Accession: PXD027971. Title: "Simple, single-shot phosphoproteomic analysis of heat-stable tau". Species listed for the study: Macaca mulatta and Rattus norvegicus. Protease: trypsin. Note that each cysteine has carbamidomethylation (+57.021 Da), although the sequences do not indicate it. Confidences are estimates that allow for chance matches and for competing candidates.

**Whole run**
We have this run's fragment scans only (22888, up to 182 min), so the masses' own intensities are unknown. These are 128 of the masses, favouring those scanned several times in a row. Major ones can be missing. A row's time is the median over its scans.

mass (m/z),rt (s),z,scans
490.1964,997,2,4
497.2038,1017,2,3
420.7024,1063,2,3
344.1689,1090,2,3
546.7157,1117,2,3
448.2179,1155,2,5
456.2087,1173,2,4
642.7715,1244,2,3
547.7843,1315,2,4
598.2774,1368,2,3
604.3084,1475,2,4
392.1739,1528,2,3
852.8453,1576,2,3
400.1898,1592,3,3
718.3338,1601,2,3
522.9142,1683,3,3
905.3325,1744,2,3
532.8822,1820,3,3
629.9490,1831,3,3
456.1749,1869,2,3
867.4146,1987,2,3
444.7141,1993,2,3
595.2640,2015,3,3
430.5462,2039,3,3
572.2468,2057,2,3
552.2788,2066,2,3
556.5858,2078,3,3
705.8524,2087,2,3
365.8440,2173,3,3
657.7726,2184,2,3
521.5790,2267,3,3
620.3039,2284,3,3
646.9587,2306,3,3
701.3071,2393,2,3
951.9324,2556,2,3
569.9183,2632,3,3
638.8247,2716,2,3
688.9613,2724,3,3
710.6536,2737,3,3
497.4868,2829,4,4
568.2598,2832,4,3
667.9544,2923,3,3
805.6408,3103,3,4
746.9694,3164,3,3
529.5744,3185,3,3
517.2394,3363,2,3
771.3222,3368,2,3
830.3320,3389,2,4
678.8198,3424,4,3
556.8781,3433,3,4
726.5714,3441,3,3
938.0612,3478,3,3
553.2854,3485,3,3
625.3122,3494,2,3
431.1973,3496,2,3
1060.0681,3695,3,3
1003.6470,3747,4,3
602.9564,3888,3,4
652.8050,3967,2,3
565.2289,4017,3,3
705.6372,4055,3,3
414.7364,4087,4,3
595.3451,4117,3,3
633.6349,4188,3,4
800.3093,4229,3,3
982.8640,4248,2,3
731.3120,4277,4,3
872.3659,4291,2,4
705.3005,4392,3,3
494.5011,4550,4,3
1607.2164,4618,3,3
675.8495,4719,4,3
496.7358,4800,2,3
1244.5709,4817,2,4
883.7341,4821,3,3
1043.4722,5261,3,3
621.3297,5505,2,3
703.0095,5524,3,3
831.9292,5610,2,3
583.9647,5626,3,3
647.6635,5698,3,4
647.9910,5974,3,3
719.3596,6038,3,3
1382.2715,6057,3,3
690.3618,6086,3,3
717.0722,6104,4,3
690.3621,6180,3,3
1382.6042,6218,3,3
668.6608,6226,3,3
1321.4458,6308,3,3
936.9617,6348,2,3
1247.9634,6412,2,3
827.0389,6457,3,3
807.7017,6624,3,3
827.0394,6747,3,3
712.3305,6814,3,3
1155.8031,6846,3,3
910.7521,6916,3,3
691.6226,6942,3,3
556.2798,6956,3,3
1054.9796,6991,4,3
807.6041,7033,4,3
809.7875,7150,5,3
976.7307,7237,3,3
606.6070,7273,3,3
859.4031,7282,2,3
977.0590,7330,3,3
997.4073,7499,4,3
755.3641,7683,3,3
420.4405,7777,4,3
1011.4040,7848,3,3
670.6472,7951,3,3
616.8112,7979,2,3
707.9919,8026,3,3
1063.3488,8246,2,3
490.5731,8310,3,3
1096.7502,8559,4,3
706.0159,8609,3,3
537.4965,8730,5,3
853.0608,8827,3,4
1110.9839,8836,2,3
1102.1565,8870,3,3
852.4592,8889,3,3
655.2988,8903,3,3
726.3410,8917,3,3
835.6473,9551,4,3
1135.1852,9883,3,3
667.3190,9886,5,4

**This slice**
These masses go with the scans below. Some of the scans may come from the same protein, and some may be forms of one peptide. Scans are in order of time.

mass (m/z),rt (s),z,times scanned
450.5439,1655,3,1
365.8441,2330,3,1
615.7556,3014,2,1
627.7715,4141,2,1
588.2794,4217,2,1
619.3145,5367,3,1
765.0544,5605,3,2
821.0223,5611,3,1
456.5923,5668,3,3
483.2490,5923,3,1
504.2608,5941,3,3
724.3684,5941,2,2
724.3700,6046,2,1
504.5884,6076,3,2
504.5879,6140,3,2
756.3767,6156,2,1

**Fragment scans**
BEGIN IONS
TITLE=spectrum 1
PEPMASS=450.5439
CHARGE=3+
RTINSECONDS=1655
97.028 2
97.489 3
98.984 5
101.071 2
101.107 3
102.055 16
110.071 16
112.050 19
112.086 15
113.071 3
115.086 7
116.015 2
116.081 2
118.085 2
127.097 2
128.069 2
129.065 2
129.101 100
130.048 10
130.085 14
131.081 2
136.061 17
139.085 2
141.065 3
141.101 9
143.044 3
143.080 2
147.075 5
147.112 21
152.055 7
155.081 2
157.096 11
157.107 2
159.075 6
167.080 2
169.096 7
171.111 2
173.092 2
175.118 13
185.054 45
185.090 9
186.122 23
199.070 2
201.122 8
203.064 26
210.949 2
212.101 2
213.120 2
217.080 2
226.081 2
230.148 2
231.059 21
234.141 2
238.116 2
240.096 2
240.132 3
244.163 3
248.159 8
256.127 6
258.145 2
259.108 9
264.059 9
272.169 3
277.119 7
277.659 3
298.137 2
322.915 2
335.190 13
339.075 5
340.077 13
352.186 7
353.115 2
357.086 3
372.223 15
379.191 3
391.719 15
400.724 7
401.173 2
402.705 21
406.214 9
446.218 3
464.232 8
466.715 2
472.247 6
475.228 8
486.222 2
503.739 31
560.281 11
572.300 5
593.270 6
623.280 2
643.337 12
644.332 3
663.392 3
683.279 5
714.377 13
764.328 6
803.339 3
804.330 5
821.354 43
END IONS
Putative peptide: DDLGKGGNEESTK
Est. probability: 99%
Ion assignments:
101.107 → immonium K
102.055 → immonium E
129.101 → y1-H2O+
130.085 → y1-NH3+
147.112 → y1+
203.064 → a2+
230.148 → y2-H2O+
231.059 → b2+
248.159 → y2+
256.127 → b5-H2O++
335.190 → y3+
446.218 → y4-H2O+
464.232 → y4+
466.715 → y9-NH3++
475.228 → y9++
503.739 → y10++
560.281 → y11++
593.270 → y5+
764.328 → y7+
803.339 → y8-H2O+
804.330 → y8-NH3+
821.354 → y8+

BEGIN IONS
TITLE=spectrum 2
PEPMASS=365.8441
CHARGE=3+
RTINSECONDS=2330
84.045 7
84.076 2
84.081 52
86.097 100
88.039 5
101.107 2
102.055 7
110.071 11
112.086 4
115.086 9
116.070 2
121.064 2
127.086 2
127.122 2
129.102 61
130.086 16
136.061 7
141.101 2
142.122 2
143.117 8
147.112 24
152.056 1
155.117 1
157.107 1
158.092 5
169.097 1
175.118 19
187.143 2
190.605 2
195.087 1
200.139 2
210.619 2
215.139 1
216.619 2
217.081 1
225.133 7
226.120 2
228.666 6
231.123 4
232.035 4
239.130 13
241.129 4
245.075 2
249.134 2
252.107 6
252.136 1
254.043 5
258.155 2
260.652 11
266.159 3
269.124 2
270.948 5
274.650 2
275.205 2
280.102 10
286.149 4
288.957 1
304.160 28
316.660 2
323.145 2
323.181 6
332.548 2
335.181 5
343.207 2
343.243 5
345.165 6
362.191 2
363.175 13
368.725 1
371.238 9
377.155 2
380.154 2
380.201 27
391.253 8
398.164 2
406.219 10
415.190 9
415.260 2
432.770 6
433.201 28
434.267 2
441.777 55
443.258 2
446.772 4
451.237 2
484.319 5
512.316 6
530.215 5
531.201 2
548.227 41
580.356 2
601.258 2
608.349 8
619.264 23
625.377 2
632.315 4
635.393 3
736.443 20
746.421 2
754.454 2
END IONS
Putative peptide: KHGGPADEER
Est. probability: 99%
Ion assignments:
84.045 → immonium E-H2O
84.081 → immonium K-NH3
88.039 → immonium D
101.107 → a1+
102.055 → immonium E
110.071 → immonium H
112.086 → immonium R-NH3
157.107 → y1-H2O+
158.092 → y1-NH3+
175.118 → y1+
190.605 → b4++
239.130 → b5++
249.134 → b2-NH3+
252.107 → internal-HGG
266.159 → b2+
274.650 → b6++
286.149 → y2-H2O+
304.160 → y2+
323.145 → y9+++
323.181 → b3+
362.191 → b4-H2O+
363.175 → b4-NH3+
380.201 → b4+
415.190 → y3-H2O+
433.201 → y3+
530.215 → y4-H2O+
531.201 → y4-NH3+
548.227 → y4+
601.258 → y5-H2O+
619.264 → y5+

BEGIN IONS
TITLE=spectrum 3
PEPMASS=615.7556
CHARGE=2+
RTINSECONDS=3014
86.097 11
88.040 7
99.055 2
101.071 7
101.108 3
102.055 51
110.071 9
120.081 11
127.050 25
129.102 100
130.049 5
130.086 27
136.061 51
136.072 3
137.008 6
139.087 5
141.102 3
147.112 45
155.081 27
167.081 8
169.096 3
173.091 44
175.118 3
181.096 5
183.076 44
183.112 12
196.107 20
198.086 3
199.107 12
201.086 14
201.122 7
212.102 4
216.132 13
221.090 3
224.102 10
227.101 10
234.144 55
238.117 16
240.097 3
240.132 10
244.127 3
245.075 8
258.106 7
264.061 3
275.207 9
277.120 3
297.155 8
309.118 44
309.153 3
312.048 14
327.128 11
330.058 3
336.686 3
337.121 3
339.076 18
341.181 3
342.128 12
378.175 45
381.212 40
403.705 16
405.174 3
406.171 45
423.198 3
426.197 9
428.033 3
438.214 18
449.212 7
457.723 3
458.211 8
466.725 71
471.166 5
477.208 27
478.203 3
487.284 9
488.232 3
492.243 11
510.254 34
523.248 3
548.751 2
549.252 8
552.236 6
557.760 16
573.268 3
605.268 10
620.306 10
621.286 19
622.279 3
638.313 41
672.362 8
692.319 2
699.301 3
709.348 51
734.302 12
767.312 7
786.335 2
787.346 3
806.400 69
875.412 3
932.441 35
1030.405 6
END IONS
Putative peptide: EAGS[Phospho]PAQEFSK
Est. probability: 99%
Ion assignments:
101.071 → immonium Q
101.108 → immonium K
102.055 → a1+
120.081 → immonium F
129.102 → y1-H2O+
130.086 → y1-NH3+
141.102 → internal-PA-CO
147.112 → y1+
169.096 → internal-PA
173.091 → a2+
183.076 → b2-H2O+
201.086 → b2+
216.132 → y2-H2O+
234.144 → y2+
240.097 → b3-H2O+
258.106 → b3+
297.155 → internal-PAQ
327.128 → b4-H3PO4+
381.212 → y3+
403.705 → y7++
405.174 → internal-QEF
426.197 → internal-PAQE
438.214 → y8-H3PO4++
466.725 → y9-H3PO4++
492.243 → y4-H2O+
510.254 → y4+
573.268 → internal-PAQEF
620.306 → y5-H2O+
621.286 → y5-NH3+
638.313 → y5+
692.319 → y6-NH3+
709.348 → y6+
806.400 → y7+
932.441 → y9-H3PO4+

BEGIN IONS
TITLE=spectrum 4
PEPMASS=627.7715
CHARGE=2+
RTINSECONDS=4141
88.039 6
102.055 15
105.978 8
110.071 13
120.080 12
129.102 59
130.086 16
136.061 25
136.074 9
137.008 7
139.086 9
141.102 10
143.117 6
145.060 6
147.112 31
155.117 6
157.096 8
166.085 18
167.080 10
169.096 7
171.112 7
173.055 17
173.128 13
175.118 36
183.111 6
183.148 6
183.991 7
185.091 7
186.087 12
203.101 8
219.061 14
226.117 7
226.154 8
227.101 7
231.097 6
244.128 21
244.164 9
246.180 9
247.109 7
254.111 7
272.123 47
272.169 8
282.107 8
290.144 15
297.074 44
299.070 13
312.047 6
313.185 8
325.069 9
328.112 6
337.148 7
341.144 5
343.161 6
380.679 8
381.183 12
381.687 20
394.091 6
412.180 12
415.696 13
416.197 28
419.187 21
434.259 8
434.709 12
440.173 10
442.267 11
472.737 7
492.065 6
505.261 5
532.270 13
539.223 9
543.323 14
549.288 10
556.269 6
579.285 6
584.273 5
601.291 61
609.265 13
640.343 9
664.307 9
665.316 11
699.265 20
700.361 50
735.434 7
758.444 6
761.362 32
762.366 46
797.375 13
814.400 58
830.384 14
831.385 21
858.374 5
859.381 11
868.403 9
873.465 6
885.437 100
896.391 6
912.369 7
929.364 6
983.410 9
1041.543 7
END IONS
Putative peptide: DGVANVS[Phospho]IEDR
Est. probability: 99%
Ion assignments:
88.039 → a1+
102.055 → immonium E
145.060 → a2+
173.055 → b2+
175.118 → y1+
244.128 → a3+
254.111 → b3-H2O+
272.123 → b3+
290.144 → y2+
343.161 → b4+
419.187 → y3+
440.173 → b5-NH3+
532.270 → y4+
556.269 → b6+
601.291 → y5-H3PO4+
699.265 → y5+
700.361 → y6-H3PO4+
814.400 → y7-H3PO4+
885.437 → y8-H3PO4+
912.369 → y7+
983.410 → y8+

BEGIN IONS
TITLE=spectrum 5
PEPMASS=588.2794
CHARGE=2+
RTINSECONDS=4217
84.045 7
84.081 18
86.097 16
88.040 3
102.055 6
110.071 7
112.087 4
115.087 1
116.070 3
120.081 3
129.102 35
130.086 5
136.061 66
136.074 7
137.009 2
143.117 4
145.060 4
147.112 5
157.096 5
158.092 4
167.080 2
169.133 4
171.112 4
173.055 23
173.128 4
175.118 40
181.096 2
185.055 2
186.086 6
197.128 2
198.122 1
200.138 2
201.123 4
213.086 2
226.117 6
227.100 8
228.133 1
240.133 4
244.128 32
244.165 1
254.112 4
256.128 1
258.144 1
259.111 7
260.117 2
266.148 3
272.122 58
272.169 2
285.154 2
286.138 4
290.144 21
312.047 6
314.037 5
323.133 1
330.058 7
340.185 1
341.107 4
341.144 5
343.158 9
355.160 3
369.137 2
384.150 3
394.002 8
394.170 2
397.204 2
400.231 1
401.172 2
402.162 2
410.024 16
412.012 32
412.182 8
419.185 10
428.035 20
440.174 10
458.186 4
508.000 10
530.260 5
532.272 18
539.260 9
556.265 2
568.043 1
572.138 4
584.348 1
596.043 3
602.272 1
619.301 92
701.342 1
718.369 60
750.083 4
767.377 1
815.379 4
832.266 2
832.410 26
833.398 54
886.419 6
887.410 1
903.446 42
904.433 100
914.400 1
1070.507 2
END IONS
Relative to scan 4, the neutral mass is about 78.98 Da lighter. Recurring here: that scan's b2+, b3+, b4+, y1+, y2+, y3+ and y4+. Shifted by that mass: scan 4's y7+ to 833.398, y8+ to 904.433.
Putative peptide: DGVAN[Deamidated]VSIEDR
Est. probability: 98%
Ion assignments:
84.045 → immonium E-H2O
86.097 → immonium L/I
88.040 → a1+
102.055 → immonium E
112.087 → immonium R-NH3
129.102 → internal-GV-CO
143.117 → internal-VA-CO
145.060 → a2+
157.096 → internal-GV
158.092 → y1-NH3+
171.112 → internal-VA
173.055 → b2+
173.128 → internal-SI-CO
175.118 → y1+
201.123 → internal-SI
228.133 → internal-GVA
244.128 → a3+
254.112 → b3-H2O+
272.122 → b3+
286.138 → internal-VAN[Deamidated]
290.144 → y2+
343.158 → b4+
401.172 → y3-H2O+
402.162 → y3-NH3+
419.185 → y3+
440.174 → b5-H2O+
458.186 → b5+
532.272 → y4+
602.272 → y5-NH3+
619.301 → y5+
701.342 → y6-NH3+
718.369 → y6+
815.379 → y7-H2O+
833.398 → y7+
886.419 → b9+
887.410 → y8-NH3+
904.433 → y8+

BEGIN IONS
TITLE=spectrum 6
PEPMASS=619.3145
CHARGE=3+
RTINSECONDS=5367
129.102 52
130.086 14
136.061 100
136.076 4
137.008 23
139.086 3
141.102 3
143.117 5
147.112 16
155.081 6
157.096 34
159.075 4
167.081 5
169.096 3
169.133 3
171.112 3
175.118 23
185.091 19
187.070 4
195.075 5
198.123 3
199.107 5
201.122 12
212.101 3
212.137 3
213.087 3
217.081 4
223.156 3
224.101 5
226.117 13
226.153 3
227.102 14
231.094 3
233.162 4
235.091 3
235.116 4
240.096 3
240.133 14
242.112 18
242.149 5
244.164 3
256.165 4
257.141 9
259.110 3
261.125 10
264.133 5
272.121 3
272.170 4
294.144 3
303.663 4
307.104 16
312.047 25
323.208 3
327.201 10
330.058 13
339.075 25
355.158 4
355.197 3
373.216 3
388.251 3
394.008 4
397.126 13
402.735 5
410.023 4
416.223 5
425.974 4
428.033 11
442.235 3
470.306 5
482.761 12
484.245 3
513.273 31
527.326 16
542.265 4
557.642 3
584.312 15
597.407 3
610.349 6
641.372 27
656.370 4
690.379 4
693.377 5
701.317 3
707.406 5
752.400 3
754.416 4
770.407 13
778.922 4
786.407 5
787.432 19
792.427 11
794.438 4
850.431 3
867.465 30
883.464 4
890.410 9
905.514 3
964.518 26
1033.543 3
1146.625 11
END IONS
Putative peptide: SPGIEKLS[Phospho]PPENGPVVR
Est. probability: 99%
Ion assignments:
157.096 → a2+
167.081 → b2-H2O+
175.118 → y1+
185.091 → b2+
224.101 → b3-H2O+
242.112 → b3+
327.201 → a4+
355.197 → b4+
470.306 → y4+
482.761 → y9++
527.326 → y5+
641.372 → y6+
707.406 → b7-H2O+
752.400 → y7-H2O+
770.407 → y7+
787.432 → y15-H3PO4++
792.427 → b16-H3PO4++
794.438 → b8-H3PO4+
850.431 → y8-NH3+
867.465 → y8+
964.518 → y9+
1033.543 → y10-H3PO4+
1146.625 → y11-H3PO4+

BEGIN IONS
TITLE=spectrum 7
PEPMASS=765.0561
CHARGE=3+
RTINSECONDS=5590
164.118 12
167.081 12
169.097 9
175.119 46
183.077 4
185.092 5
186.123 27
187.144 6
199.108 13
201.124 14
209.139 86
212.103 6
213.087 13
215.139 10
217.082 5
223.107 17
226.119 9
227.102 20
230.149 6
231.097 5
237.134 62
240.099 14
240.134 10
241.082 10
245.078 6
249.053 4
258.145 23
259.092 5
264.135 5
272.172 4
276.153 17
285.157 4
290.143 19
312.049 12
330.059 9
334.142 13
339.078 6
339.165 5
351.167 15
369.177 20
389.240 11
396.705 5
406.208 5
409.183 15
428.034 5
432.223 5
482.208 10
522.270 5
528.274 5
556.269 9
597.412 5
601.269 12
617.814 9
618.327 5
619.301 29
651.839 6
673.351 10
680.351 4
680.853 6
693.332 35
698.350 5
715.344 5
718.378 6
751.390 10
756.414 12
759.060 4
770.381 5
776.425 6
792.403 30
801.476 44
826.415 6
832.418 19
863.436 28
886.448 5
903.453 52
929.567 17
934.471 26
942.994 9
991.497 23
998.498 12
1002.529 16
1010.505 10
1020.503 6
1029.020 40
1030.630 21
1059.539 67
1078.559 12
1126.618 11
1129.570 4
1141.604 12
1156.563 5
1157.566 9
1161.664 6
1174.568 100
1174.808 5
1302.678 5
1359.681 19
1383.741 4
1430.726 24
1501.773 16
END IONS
Compared with scan 5, this peptide measures about 1117.60 Da heavier. Recurring here: that scan's y1+, y2+, y5+ and y6+.
Putative peptide: HVGDLGNVAAGKDGVANVSIEDR
Est. probability: 99%
Ion assignments:
175.119 → y1+
186.123 → internal-GK
201.124 → internal-SI
209.139 → a2+
217.082 → internal-ED-CO
237.134 → b2+
245.078 → internal-ED
285.157 → internal-LGN
290.143 → y2+
396.705 → b8++
409.183 → b4+
432.223 → b9++
522.270 → b5+
617.814 → b13++
619.301 → y5+
651.839 → y12++
680.351 → y13++
680.853 → y13++ iso1
693.332 → b7+
718.378 → y6+
751.390 → y15++
759.060 → precursor-H2O+++
792.403 → b8+
832.418 → y7+
863.436 → b9+
886.448 → y18++
903.453 → y8+
934.471 → b10+
942.994 → y19++
991.497 → b11+
1002.529 → y9+
1020.503 → y21-NH3++
1029.020 → y21++
1059.539 → y10+
1078.559 → y22++
1156.563 → y11-H2O+
1157.566 → y11-NH3+
1174.568 → y11+
1302.678 → y12+
1359.681 → y13+
1430.726 → y14+
1501.773 → y15+

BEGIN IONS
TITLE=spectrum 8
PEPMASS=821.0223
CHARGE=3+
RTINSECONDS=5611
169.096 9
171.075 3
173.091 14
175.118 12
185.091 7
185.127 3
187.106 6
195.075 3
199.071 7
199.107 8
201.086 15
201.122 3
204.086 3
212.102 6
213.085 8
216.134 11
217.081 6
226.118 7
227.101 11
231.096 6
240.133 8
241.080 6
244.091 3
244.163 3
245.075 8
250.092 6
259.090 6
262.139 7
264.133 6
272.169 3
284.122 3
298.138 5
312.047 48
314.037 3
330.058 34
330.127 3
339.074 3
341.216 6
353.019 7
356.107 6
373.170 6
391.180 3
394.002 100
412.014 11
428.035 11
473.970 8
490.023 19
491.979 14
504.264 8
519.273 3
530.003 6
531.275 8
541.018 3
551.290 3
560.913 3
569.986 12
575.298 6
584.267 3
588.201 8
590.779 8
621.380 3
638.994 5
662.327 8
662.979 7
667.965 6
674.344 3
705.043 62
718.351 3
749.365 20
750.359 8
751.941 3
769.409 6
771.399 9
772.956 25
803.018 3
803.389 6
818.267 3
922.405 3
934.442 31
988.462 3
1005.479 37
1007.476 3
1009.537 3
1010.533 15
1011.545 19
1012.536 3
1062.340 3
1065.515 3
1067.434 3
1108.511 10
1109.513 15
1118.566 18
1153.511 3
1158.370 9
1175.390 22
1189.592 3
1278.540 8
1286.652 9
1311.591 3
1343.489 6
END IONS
Putative peptide: AEEDEDEENNPALANASSALEDK
Est. probability: 99%
Ion assignments:
173.091 → a2+
201.086 → b2+
262.139 → y2+
330.127 → b3+
373.170 → y3-H2O+
391.180 → y3+
504.264 → y4+
575.298 → y5+
662.327 → y6+
749.365 → y7+
818.267 → b7+
934.442 → y9+
988.462 → y10-NH3+
1005.479 → y10+
1118.566 → y11+
1158.370 → b10-NH3+
1175.390 → b10+
1189.592 → y12+
1286.652 → y13+
1343.489 → b12+

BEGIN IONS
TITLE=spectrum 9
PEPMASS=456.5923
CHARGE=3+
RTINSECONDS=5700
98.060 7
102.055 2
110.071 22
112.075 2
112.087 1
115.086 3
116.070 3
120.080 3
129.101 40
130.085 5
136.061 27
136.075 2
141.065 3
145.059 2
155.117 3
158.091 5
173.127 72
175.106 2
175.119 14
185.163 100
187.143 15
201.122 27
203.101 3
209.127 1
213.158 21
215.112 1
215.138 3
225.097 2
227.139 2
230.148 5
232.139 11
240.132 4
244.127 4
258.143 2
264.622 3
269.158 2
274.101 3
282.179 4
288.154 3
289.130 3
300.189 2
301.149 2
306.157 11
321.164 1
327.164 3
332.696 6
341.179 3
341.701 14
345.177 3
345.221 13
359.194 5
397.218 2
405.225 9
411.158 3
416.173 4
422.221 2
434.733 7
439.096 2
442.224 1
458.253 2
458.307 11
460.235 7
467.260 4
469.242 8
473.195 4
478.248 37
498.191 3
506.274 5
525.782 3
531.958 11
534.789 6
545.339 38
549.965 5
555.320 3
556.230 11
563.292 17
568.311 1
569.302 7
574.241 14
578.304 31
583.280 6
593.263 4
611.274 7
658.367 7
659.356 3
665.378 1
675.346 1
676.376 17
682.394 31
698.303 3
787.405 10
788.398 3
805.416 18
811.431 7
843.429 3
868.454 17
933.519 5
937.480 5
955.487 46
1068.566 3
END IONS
Putative peptide: VISLSGEHSIIGR
Est. probability: 99%
Ion assignments:
102.055 → immonium E
110.071 → immonium H
112.087 → immonium R-NH3
145.059 → internal-SG
158.091 → y1-NH3+
173.127 → internal-IS-CO
175.119 → y1+
185.163 → a2+
201.122 → internal-IS
213.158 → b2+
215.112 → y2-NH3+
225.097 → internal-HS
232.139 → y2+
240.132 → internal-LSG-H2O
258.143 → internal-LSG
274.101 → internal-SGE
282.179 → b3-H2O+
288.154 → internal-SLS
300.189 → b3+
332.696 → y6-H2O++
341.701 → y6++
345.177 → internal-SLSG
345.221 → y3+
397.218 → y7-H2O++
411.158 → internal-SGEH
434.733 → y8++
458.307 → y4+
469.242 → y9-H2O++
478.248 → y9++
525.782 → y10-H2O++
534.789 → y10++
545.339 → y5+
569.302 → y11-H2O++
578.304 → y11++
682.394 → y6+
805.416 → b8-H2O+
811.431 → y7+
868.454 → y8+
937.480 → y9-H2O+
955.487 → y9+
1068.566 → y10+

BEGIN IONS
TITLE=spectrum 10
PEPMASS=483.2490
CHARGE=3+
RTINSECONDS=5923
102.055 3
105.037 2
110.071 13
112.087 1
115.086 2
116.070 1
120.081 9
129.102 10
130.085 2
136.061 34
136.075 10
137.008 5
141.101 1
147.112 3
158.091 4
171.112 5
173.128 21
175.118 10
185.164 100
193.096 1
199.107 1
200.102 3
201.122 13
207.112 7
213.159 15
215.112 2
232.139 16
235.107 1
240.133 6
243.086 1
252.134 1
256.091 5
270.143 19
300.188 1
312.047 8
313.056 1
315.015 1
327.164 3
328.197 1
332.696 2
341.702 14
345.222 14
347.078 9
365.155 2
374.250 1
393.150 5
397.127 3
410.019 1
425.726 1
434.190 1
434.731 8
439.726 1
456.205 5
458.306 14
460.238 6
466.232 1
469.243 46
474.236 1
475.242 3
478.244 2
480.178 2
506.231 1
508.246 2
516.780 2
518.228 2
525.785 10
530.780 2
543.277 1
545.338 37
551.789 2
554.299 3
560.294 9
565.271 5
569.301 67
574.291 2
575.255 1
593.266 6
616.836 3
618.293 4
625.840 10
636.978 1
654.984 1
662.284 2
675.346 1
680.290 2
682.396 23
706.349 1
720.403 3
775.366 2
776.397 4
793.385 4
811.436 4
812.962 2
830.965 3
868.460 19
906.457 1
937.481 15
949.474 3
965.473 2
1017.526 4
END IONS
Compared with scan 9, the neutral mass is about 79.97 Da heavier. The peaks in common include that scan's y3+, y4+, y5+, y6+, y6++, y7+, y8+ and y8++. Moved by the same mass, divided by the ion's charge: scan 9's y9++ to 518.228, y11++ to 618.293.
Putative peptide: VISLS[Phospho]GEHSIIGR
Est. probability: 99%
Ion assignments:
102.055 → immonium E
110.071 → immonium H
112.087 → immonium R-NH3
158.091 → y1-NH3+
171.112 → internal-IG
173.128 → internal-IS-CO
175.118 → y1+
185.164 → a2+
201.122 → internal-IS
213.159 → b2+
215.112 → y2-NH3+
232.139 → y2+
300.188 → b3+
328.197 → y3-NH3+
332.696 → y6-H2O++
341.702 → y6++
345.222 → y3+
425.726 → y8-H2O++
434.731 → y8++
458.306 → y4+
469.243 → y9-H3PO4++
518.228 → y9++
525.785 → y10-H3PO4++
545.338 → y5+
569.301 → y11-H3PO4++
618.293 → y11++
625.840 → y12-H3PO4++
682.396 → y6+
811.436 → y7+
868.460 → y8+
937.481 → y9-H3PO4+

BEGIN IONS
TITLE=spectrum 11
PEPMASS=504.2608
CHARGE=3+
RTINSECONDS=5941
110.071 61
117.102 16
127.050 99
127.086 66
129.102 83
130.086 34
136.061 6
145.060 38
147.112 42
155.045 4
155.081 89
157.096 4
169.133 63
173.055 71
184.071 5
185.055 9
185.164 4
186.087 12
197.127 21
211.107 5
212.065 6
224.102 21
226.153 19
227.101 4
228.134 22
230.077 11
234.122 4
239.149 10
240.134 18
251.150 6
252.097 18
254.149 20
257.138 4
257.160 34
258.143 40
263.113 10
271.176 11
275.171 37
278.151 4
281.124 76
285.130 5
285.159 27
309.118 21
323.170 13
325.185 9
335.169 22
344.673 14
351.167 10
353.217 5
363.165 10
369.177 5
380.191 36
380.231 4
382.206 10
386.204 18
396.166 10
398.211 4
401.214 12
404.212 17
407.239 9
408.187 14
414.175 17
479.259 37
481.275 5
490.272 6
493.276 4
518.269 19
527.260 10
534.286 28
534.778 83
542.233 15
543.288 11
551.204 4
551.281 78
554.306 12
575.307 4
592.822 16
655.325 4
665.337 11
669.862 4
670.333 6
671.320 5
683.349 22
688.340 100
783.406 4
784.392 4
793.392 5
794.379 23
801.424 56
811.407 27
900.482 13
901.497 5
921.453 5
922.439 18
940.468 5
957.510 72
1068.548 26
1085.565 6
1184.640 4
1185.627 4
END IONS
Putative peptide: GDGPVQGVIHFEQK
Est. probability: 99%
Ion assignments:
110.071 → immonium H
127.086 → internal-GP-CO
129.102 → y1-H2O+
130.086 → y1-NH3+
145.060 → a2+
147.112 → y1+
155.045 → b2-H2O+
155.081 → internal-GP
157.096 → internal-GV
169.133 → internal-PV-CO
173.055 → b2+
186.087 → internal-QG
197.127 → internal-PV
212.065 → b3-H2O+
228.134 → internal-VQ
230.077 → b3+
251.150 → internal-IH
254.149 → internal-GPV
257.160 → y2-H2O+
258.143 → y2-NH3+
275.171 → y2+
309.118 → b4-H2O+
325.185 → internal-PVQ
344.673 → y5++
369.177 → internal-DGPV
382.206 → internal-GPVQ
386.204 → y3-H2O+
396.166 → internal-HFE-H2O
401.214 → y6++
404.212 → y3+
407.239 → internal-GVIH
408.187 → b5-H2O+
414.175 → internal-HFE
479.259 → y8++
481.275 → internal-PVQGV
527.260 → internal-IHFE
534.286 → y9-H2O++
534.778 → y9-NH3++
542.233 → internal-HFEQ
543.288 → y9++
551.281 → y4+
592.822 → y10++
669.862 → y12++
670.333 → y5-H2O+
688.340 → y5+
783.406 → y6-H2O+
784.392 → y6-NH3+
801.424 → y6+
957.510 → y8+
1068.548 → y9-NH3+
1085.565 → y9+
1184.640 → y10+

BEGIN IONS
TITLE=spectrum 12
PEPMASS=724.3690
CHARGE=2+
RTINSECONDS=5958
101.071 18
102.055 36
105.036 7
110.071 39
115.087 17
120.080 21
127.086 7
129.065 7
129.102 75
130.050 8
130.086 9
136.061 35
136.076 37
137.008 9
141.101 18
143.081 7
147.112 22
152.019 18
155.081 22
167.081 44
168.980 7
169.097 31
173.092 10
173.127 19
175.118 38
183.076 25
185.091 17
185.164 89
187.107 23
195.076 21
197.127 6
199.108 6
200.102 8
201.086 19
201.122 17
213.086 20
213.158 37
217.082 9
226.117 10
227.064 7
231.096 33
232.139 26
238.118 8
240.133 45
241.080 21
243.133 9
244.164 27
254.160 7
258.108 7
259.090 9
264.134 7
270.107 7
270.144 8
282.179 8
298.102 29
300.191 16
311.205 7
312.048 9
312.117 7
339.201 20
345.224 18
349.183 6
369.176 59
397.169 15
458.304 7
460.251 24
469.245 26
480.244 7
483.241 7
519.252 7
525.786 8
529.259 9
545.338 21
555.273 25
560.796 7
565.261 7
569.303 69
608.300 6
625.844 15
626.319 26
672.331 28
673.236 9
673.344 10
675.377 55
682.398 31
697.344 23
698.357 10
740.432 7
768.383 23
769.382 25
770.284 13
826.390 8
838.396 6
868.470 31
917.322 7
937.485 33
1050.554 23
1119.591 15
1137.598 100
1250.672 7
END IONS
The same neutral mass as scan 10, in a different charge state. The peaks in common include that scan's b3+, y1+, y2+, y3+, y4+, y5+, y6+ and y8+.
Putative peptide: VISLS[Phospho]GEHSIIGR
Est. probability: 99%
Ion assignments:
102.055 → immonium E
110.071 → immonium H
175.118 → y1+
185.164 → a2+
213.158 → b2+
232.139 → y2+
282.179 → b3-H2O+
300.191 → b3+
345.224 → y3+
458.304 → y4+
469.245 → y9-H3PO4++
525.786 → y10-H3PO4++
545.338 → y5+
569.303 → y11-H3PO4++
625.844 → y12-H3PO4++
675.377 → precursor-H3PO4++
682.398 → y6+
868.470 → y8+
937.485 → y9-H3PO4+
1050.554 → y10-H3PO4+
1137.598 → y11-H3PO4+
1250.672 → y12-H3PO4+

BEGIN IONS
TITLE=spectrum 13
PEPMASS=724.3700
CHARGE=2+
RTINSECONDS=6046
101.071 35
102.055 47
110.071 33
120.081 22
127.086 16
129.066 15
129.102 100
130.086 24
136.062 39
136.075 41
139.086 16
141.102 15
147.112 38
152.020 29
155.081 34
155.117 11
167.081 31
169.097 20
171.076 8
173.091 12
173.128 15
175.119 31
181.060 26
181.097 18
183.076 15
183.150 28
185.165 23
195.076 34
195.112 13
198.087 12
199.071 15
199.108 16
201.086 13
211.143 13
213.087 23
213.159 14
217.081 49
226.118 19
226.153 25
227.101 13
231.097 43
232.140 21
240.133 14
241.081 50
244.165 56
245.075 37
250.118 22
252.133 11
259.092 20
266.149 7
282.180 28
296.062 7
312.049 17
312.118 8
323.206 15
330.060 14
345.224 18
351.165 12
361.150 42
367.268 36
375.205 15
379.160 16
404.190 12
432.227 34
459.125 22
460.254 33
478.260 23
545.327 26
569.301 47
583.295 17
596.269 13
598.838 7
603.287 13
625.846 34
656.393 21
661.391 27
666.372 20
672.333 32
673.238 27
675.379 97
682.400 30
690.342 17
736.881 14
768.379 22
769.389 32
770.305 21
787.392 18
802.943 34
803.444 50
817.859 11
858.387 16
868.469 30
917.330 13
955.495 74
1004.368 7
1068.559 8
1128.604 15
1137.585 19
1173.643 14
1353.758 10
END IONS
The same neutral mass as scan 10, at another charge, but 2 min later. A modification may sit on another residue here, which would move the fragments between the two sites. The peaks in common include scan 10's b2+, y1+, y2+, y3+, y6+ and y8+.
Putative peptide: VIS[Phospho]LSGEHSIIGR
Est. probability: 99%
Ion assignments:
102.055 → immonium E
110.071 → immonium H
175.119 → y1+
185.165 → a2+
213.159 → b2+
232.140 → y2+
282.180 → b3-H3PO4+
345.224 → y3+
569.301 → y11-H3PO4++
625.846 → y12-H3PO4++
675.379 → precursor-H3PO4++
682.400 → y6+
868.469 → y8+
955.495 → y9+

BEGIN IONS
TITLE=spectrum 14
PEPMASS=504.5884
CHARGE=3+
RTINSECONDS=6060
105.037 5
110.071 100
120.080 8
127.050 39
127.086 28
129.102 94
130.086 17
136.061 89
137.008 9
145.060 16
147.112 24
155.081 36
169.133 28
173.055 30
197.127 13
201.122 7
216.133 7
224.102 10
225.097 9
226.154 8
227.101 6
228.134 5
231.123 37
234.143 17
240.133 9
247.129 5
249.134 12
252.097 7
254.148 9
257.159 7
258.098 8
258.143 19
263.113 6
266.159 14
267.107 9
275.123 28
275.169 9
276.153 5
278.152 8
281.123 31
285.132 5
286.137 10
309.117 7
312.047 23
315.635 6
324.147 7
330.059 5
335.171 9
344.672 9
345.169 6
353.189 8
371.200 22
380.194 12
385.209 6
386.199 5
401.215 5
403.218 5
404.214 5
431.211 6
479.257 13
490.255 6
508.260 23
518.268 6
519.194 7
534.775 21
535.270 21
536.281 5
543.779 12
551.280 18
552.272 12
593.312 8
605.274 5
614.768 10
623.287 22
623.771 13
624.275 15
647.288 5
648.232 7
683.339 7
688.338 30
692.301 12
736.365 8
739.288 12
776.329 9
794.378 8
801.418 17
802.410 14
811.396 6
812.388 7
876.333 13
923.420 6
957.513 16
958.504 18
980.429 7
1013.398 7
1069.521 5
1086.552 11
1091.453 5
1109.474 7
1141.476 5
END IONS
Compared with scan 11, this peptide measures about 0.98 Da heavier. Shared peaks include scan 11's y3+, y4+, y5+, y5++, y6+, y6++, y8+ and y8++. Shifted by that mass, divided by the ion's charge: scan 11's y9+ to 1086.552, y9++ to 543.779, y10++ to 593.312.
Putative peptide: GDGPVQ[Deamidated]GVIHFEQK
Est. probability: 98%
Ion assignments:
110.071 → immonium H
120.080 → immonium F
129.102 → y1-H2O+
130.086 → y1-NH3+
145.060 → a2+
147.112 → y1+
173.055 → b2+
254.148 → internal-GPV
257.159 → y2-H2O+
258.143 → y2-NH3+
275.169 → y2+
286.137 → internal-VQ[Deamidated]G
309.117 → b4-H2O+
344.672 → y5++
385.209 → internal-VQ[Deamidated]GV
386.199 → y3-H2O+
401.215 → y6++
404.214 → y3+
479.257 → y8++
534.775 → y9-H2O++
535.270 → y9-NH3++
543.779 → y9++
551.280 → y4+
593.312 → y10++
688.338 → y5+
801.418 → y6+
957.513 → y8+
1069.521 → y9-NH3+
1086.552 → y9+

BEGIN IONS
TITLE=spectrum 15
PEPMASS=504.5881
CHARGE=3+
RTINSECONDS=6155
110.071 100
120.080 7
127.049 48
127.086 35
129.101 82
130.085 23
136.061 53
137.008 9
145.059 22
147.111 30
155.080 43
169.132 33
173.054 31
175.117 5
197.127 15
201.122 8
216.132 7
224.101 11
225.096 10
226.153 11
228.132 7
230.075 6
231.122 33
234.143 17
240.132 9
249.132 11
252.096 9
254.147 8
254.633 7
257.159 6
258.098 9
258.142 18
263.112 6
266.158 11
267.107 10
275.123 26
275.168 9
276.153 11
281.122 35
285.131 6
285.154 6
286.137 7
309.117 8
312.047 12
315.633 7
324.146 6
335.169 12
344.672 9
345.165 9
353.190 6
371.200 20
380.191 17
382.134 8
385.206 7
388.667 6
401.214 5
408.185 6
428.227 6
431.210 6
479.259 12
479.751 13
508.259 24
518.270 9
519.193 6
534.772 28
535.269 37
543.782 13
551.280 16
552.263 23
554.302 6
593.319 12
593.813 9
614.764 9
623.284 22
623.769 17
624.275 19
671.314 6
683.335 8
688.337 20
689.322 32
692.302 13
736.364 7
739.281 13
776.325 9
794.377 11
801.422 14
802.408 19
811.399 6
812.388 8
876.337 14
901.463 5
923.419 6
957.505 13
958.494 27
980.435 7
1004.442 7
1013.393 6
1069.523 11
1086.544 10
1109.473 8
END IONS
Putative peptide: GDGPVQGVIHFEQ[Deamidated]K
Est. probability: 40%
Other contenders: GDGPVQ[Deamidated]GVIHFEQK (25%); other (35%)
The site of the modification is ambiguous.
Ion assignments, assuming the first:
110.071 → immonium H
120.080 → immonium F
129.101 → y1-H2O+
130.085 → y1-NH3+
145.059 → a2+
147.111 → y1+
173.054 → b2+
230.075 → b3+
254.147 → internal-GPV
258.142 → y2-H2O+
276.153 → y2+
285.154 → internal-VQG
309.117 → b4-H2O+
345.165 → y5++
408.185 → b5-H2O+
428.227 → y11+++
479.751 → y8++
534.772 → y9-H2O++
535.269 → y9-NH3++
543.782 → y9++
552.263 → y4+
593.319 → y10++
671.314 → y5-H2O+
683.335 → b13++
689.322 → y5+
802.408 → y6+
901.463 → y7+
958.494 → y8+
1069.523 → y9-NH3+
1086.544 → y9+

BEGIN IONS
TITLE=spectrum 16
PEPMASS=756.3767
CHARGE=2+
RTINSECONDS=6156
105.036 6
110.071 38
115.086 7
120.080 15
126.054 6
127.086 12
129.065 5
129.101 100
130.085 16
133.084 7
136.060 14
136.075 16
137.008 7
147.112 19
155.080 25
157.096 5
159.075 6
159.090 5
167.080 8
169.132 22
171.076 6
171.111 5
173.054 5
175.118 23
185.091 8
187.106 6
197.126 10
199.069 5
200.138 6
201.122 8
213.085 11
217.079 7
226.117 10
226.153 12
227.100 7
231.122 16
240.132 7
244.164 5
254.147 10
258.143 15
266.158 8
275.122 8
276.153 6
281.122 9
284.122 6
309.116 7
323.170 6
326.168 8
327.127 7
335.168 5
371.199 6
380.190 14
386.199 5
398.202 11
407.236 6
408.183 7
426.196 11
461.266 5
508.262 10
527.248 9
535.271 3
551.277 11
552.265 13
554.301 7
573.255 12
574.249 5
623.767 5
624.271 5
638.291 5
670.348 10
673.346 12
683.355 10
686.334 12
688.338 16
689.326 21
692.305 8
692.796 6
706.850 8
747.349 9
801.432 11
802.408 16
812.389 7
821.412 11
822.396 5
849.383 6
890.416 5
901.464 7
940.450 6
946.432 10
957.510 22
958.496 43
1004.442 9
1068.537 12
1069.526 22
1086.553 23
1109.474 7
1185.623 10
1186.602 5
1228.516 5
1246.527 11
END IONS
The same neutral mass as scan 14, in a different charge state, but 2 min later. A modification may sit on another residue here, which would move the fragments between the two sites. The peaks in common include that scan's b2+, y1+ and y9+.
Putative peptide: GDGPVQGVIHFEQ[Deamidated]K
Est. probability: 98%
Ion assignments:
110.071 → immonium H
120.080 → immonium F
129.101 → y1-H2O+
130.085 → y1-NH3+
147.112 → y1+
173.054 → b2+
254.147 → internal-GPV
258.143 → y2-H2O+
276.153 → y2+
309.116 → b4-H2O+
327.127 → b4+
398.202 → a5+
407.236 → internal-GVIH
408.183 → b5-H2O+
426.196 → b5+
535.271 → y9-NH3++
552.265 → y4+
670.348 → y12++
689.326 → y5+
802.408 → y6+
901.464 → y7+
958.496 → y8+
1068.537 → y9-H2O+
1069.526 → y9-NH3+
1086.553 → y9+
1185.623 → y10+

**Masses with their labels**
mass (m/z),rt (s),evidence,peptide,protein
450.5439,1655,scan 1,DDLGKGGNEESTK,Sod1
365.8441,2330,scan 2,KHGGPADEER,Sod1
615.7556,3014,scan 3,EAGS[Phospho]PAQEFSK,Prrc2b
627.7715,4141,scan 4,DGVANVS[Phospho]IEDR,Sod1
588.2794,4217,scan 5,DGVAN[Deamidated]VSIEDR,Sod1
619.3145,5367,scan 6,SPGIEKLS[Phospho]PPENGPVVR,Prrc2b
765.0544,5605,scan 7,HVGDLGNVAAGKDGVANVSIEDR,Sod1
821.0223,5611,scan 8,AEEDEDEENNPALANASSALEDK,Prrc2b
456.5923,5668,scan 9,VISLSGEHSIIGR,Sod1
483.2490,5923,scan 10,VISLS[Phospho]GEHSIIGR,Sod1
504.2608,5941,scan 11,GDGPVQGVIHFEQK,Sod1
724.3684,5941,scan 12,VISLS[Phospho]GEHSIIGR,Sod1
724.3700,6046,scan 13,VIS[Phospho]LSGEHSIIGR,Sod1
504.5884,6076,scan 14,GDGPVQ[Deamidated]GVIHFEQK,Sod1
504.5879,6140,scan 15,GDGPVQGVIHFEQ[Deamidated]K (only a guess),"Sod1, if the peptide is right"
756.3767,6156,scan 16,GDGPVQGVIHFEQ[Deamidated]K,Sod1

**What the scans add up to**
- Scans 1, 2, 4, 5, 7, 9, 10, 11, 12, 13, 14 and 16: 6 peptides of Superoxide dismutase [Cu-Zn] (Sod1, P07632, Rattus norvegicus). These scans cover residues 11-24, 71-116 and 125-137 of its 154 residues. Scan 15 may belong here too.
- Scans 3, 6 and 8: 3 peptides of Proline-rich coiled-coil 2B (Prrc2b, D3ZZ51, Rattus norvegicus). These scans cover residues 555-571, 617-627 and 1008-1030 of its 2240 residues.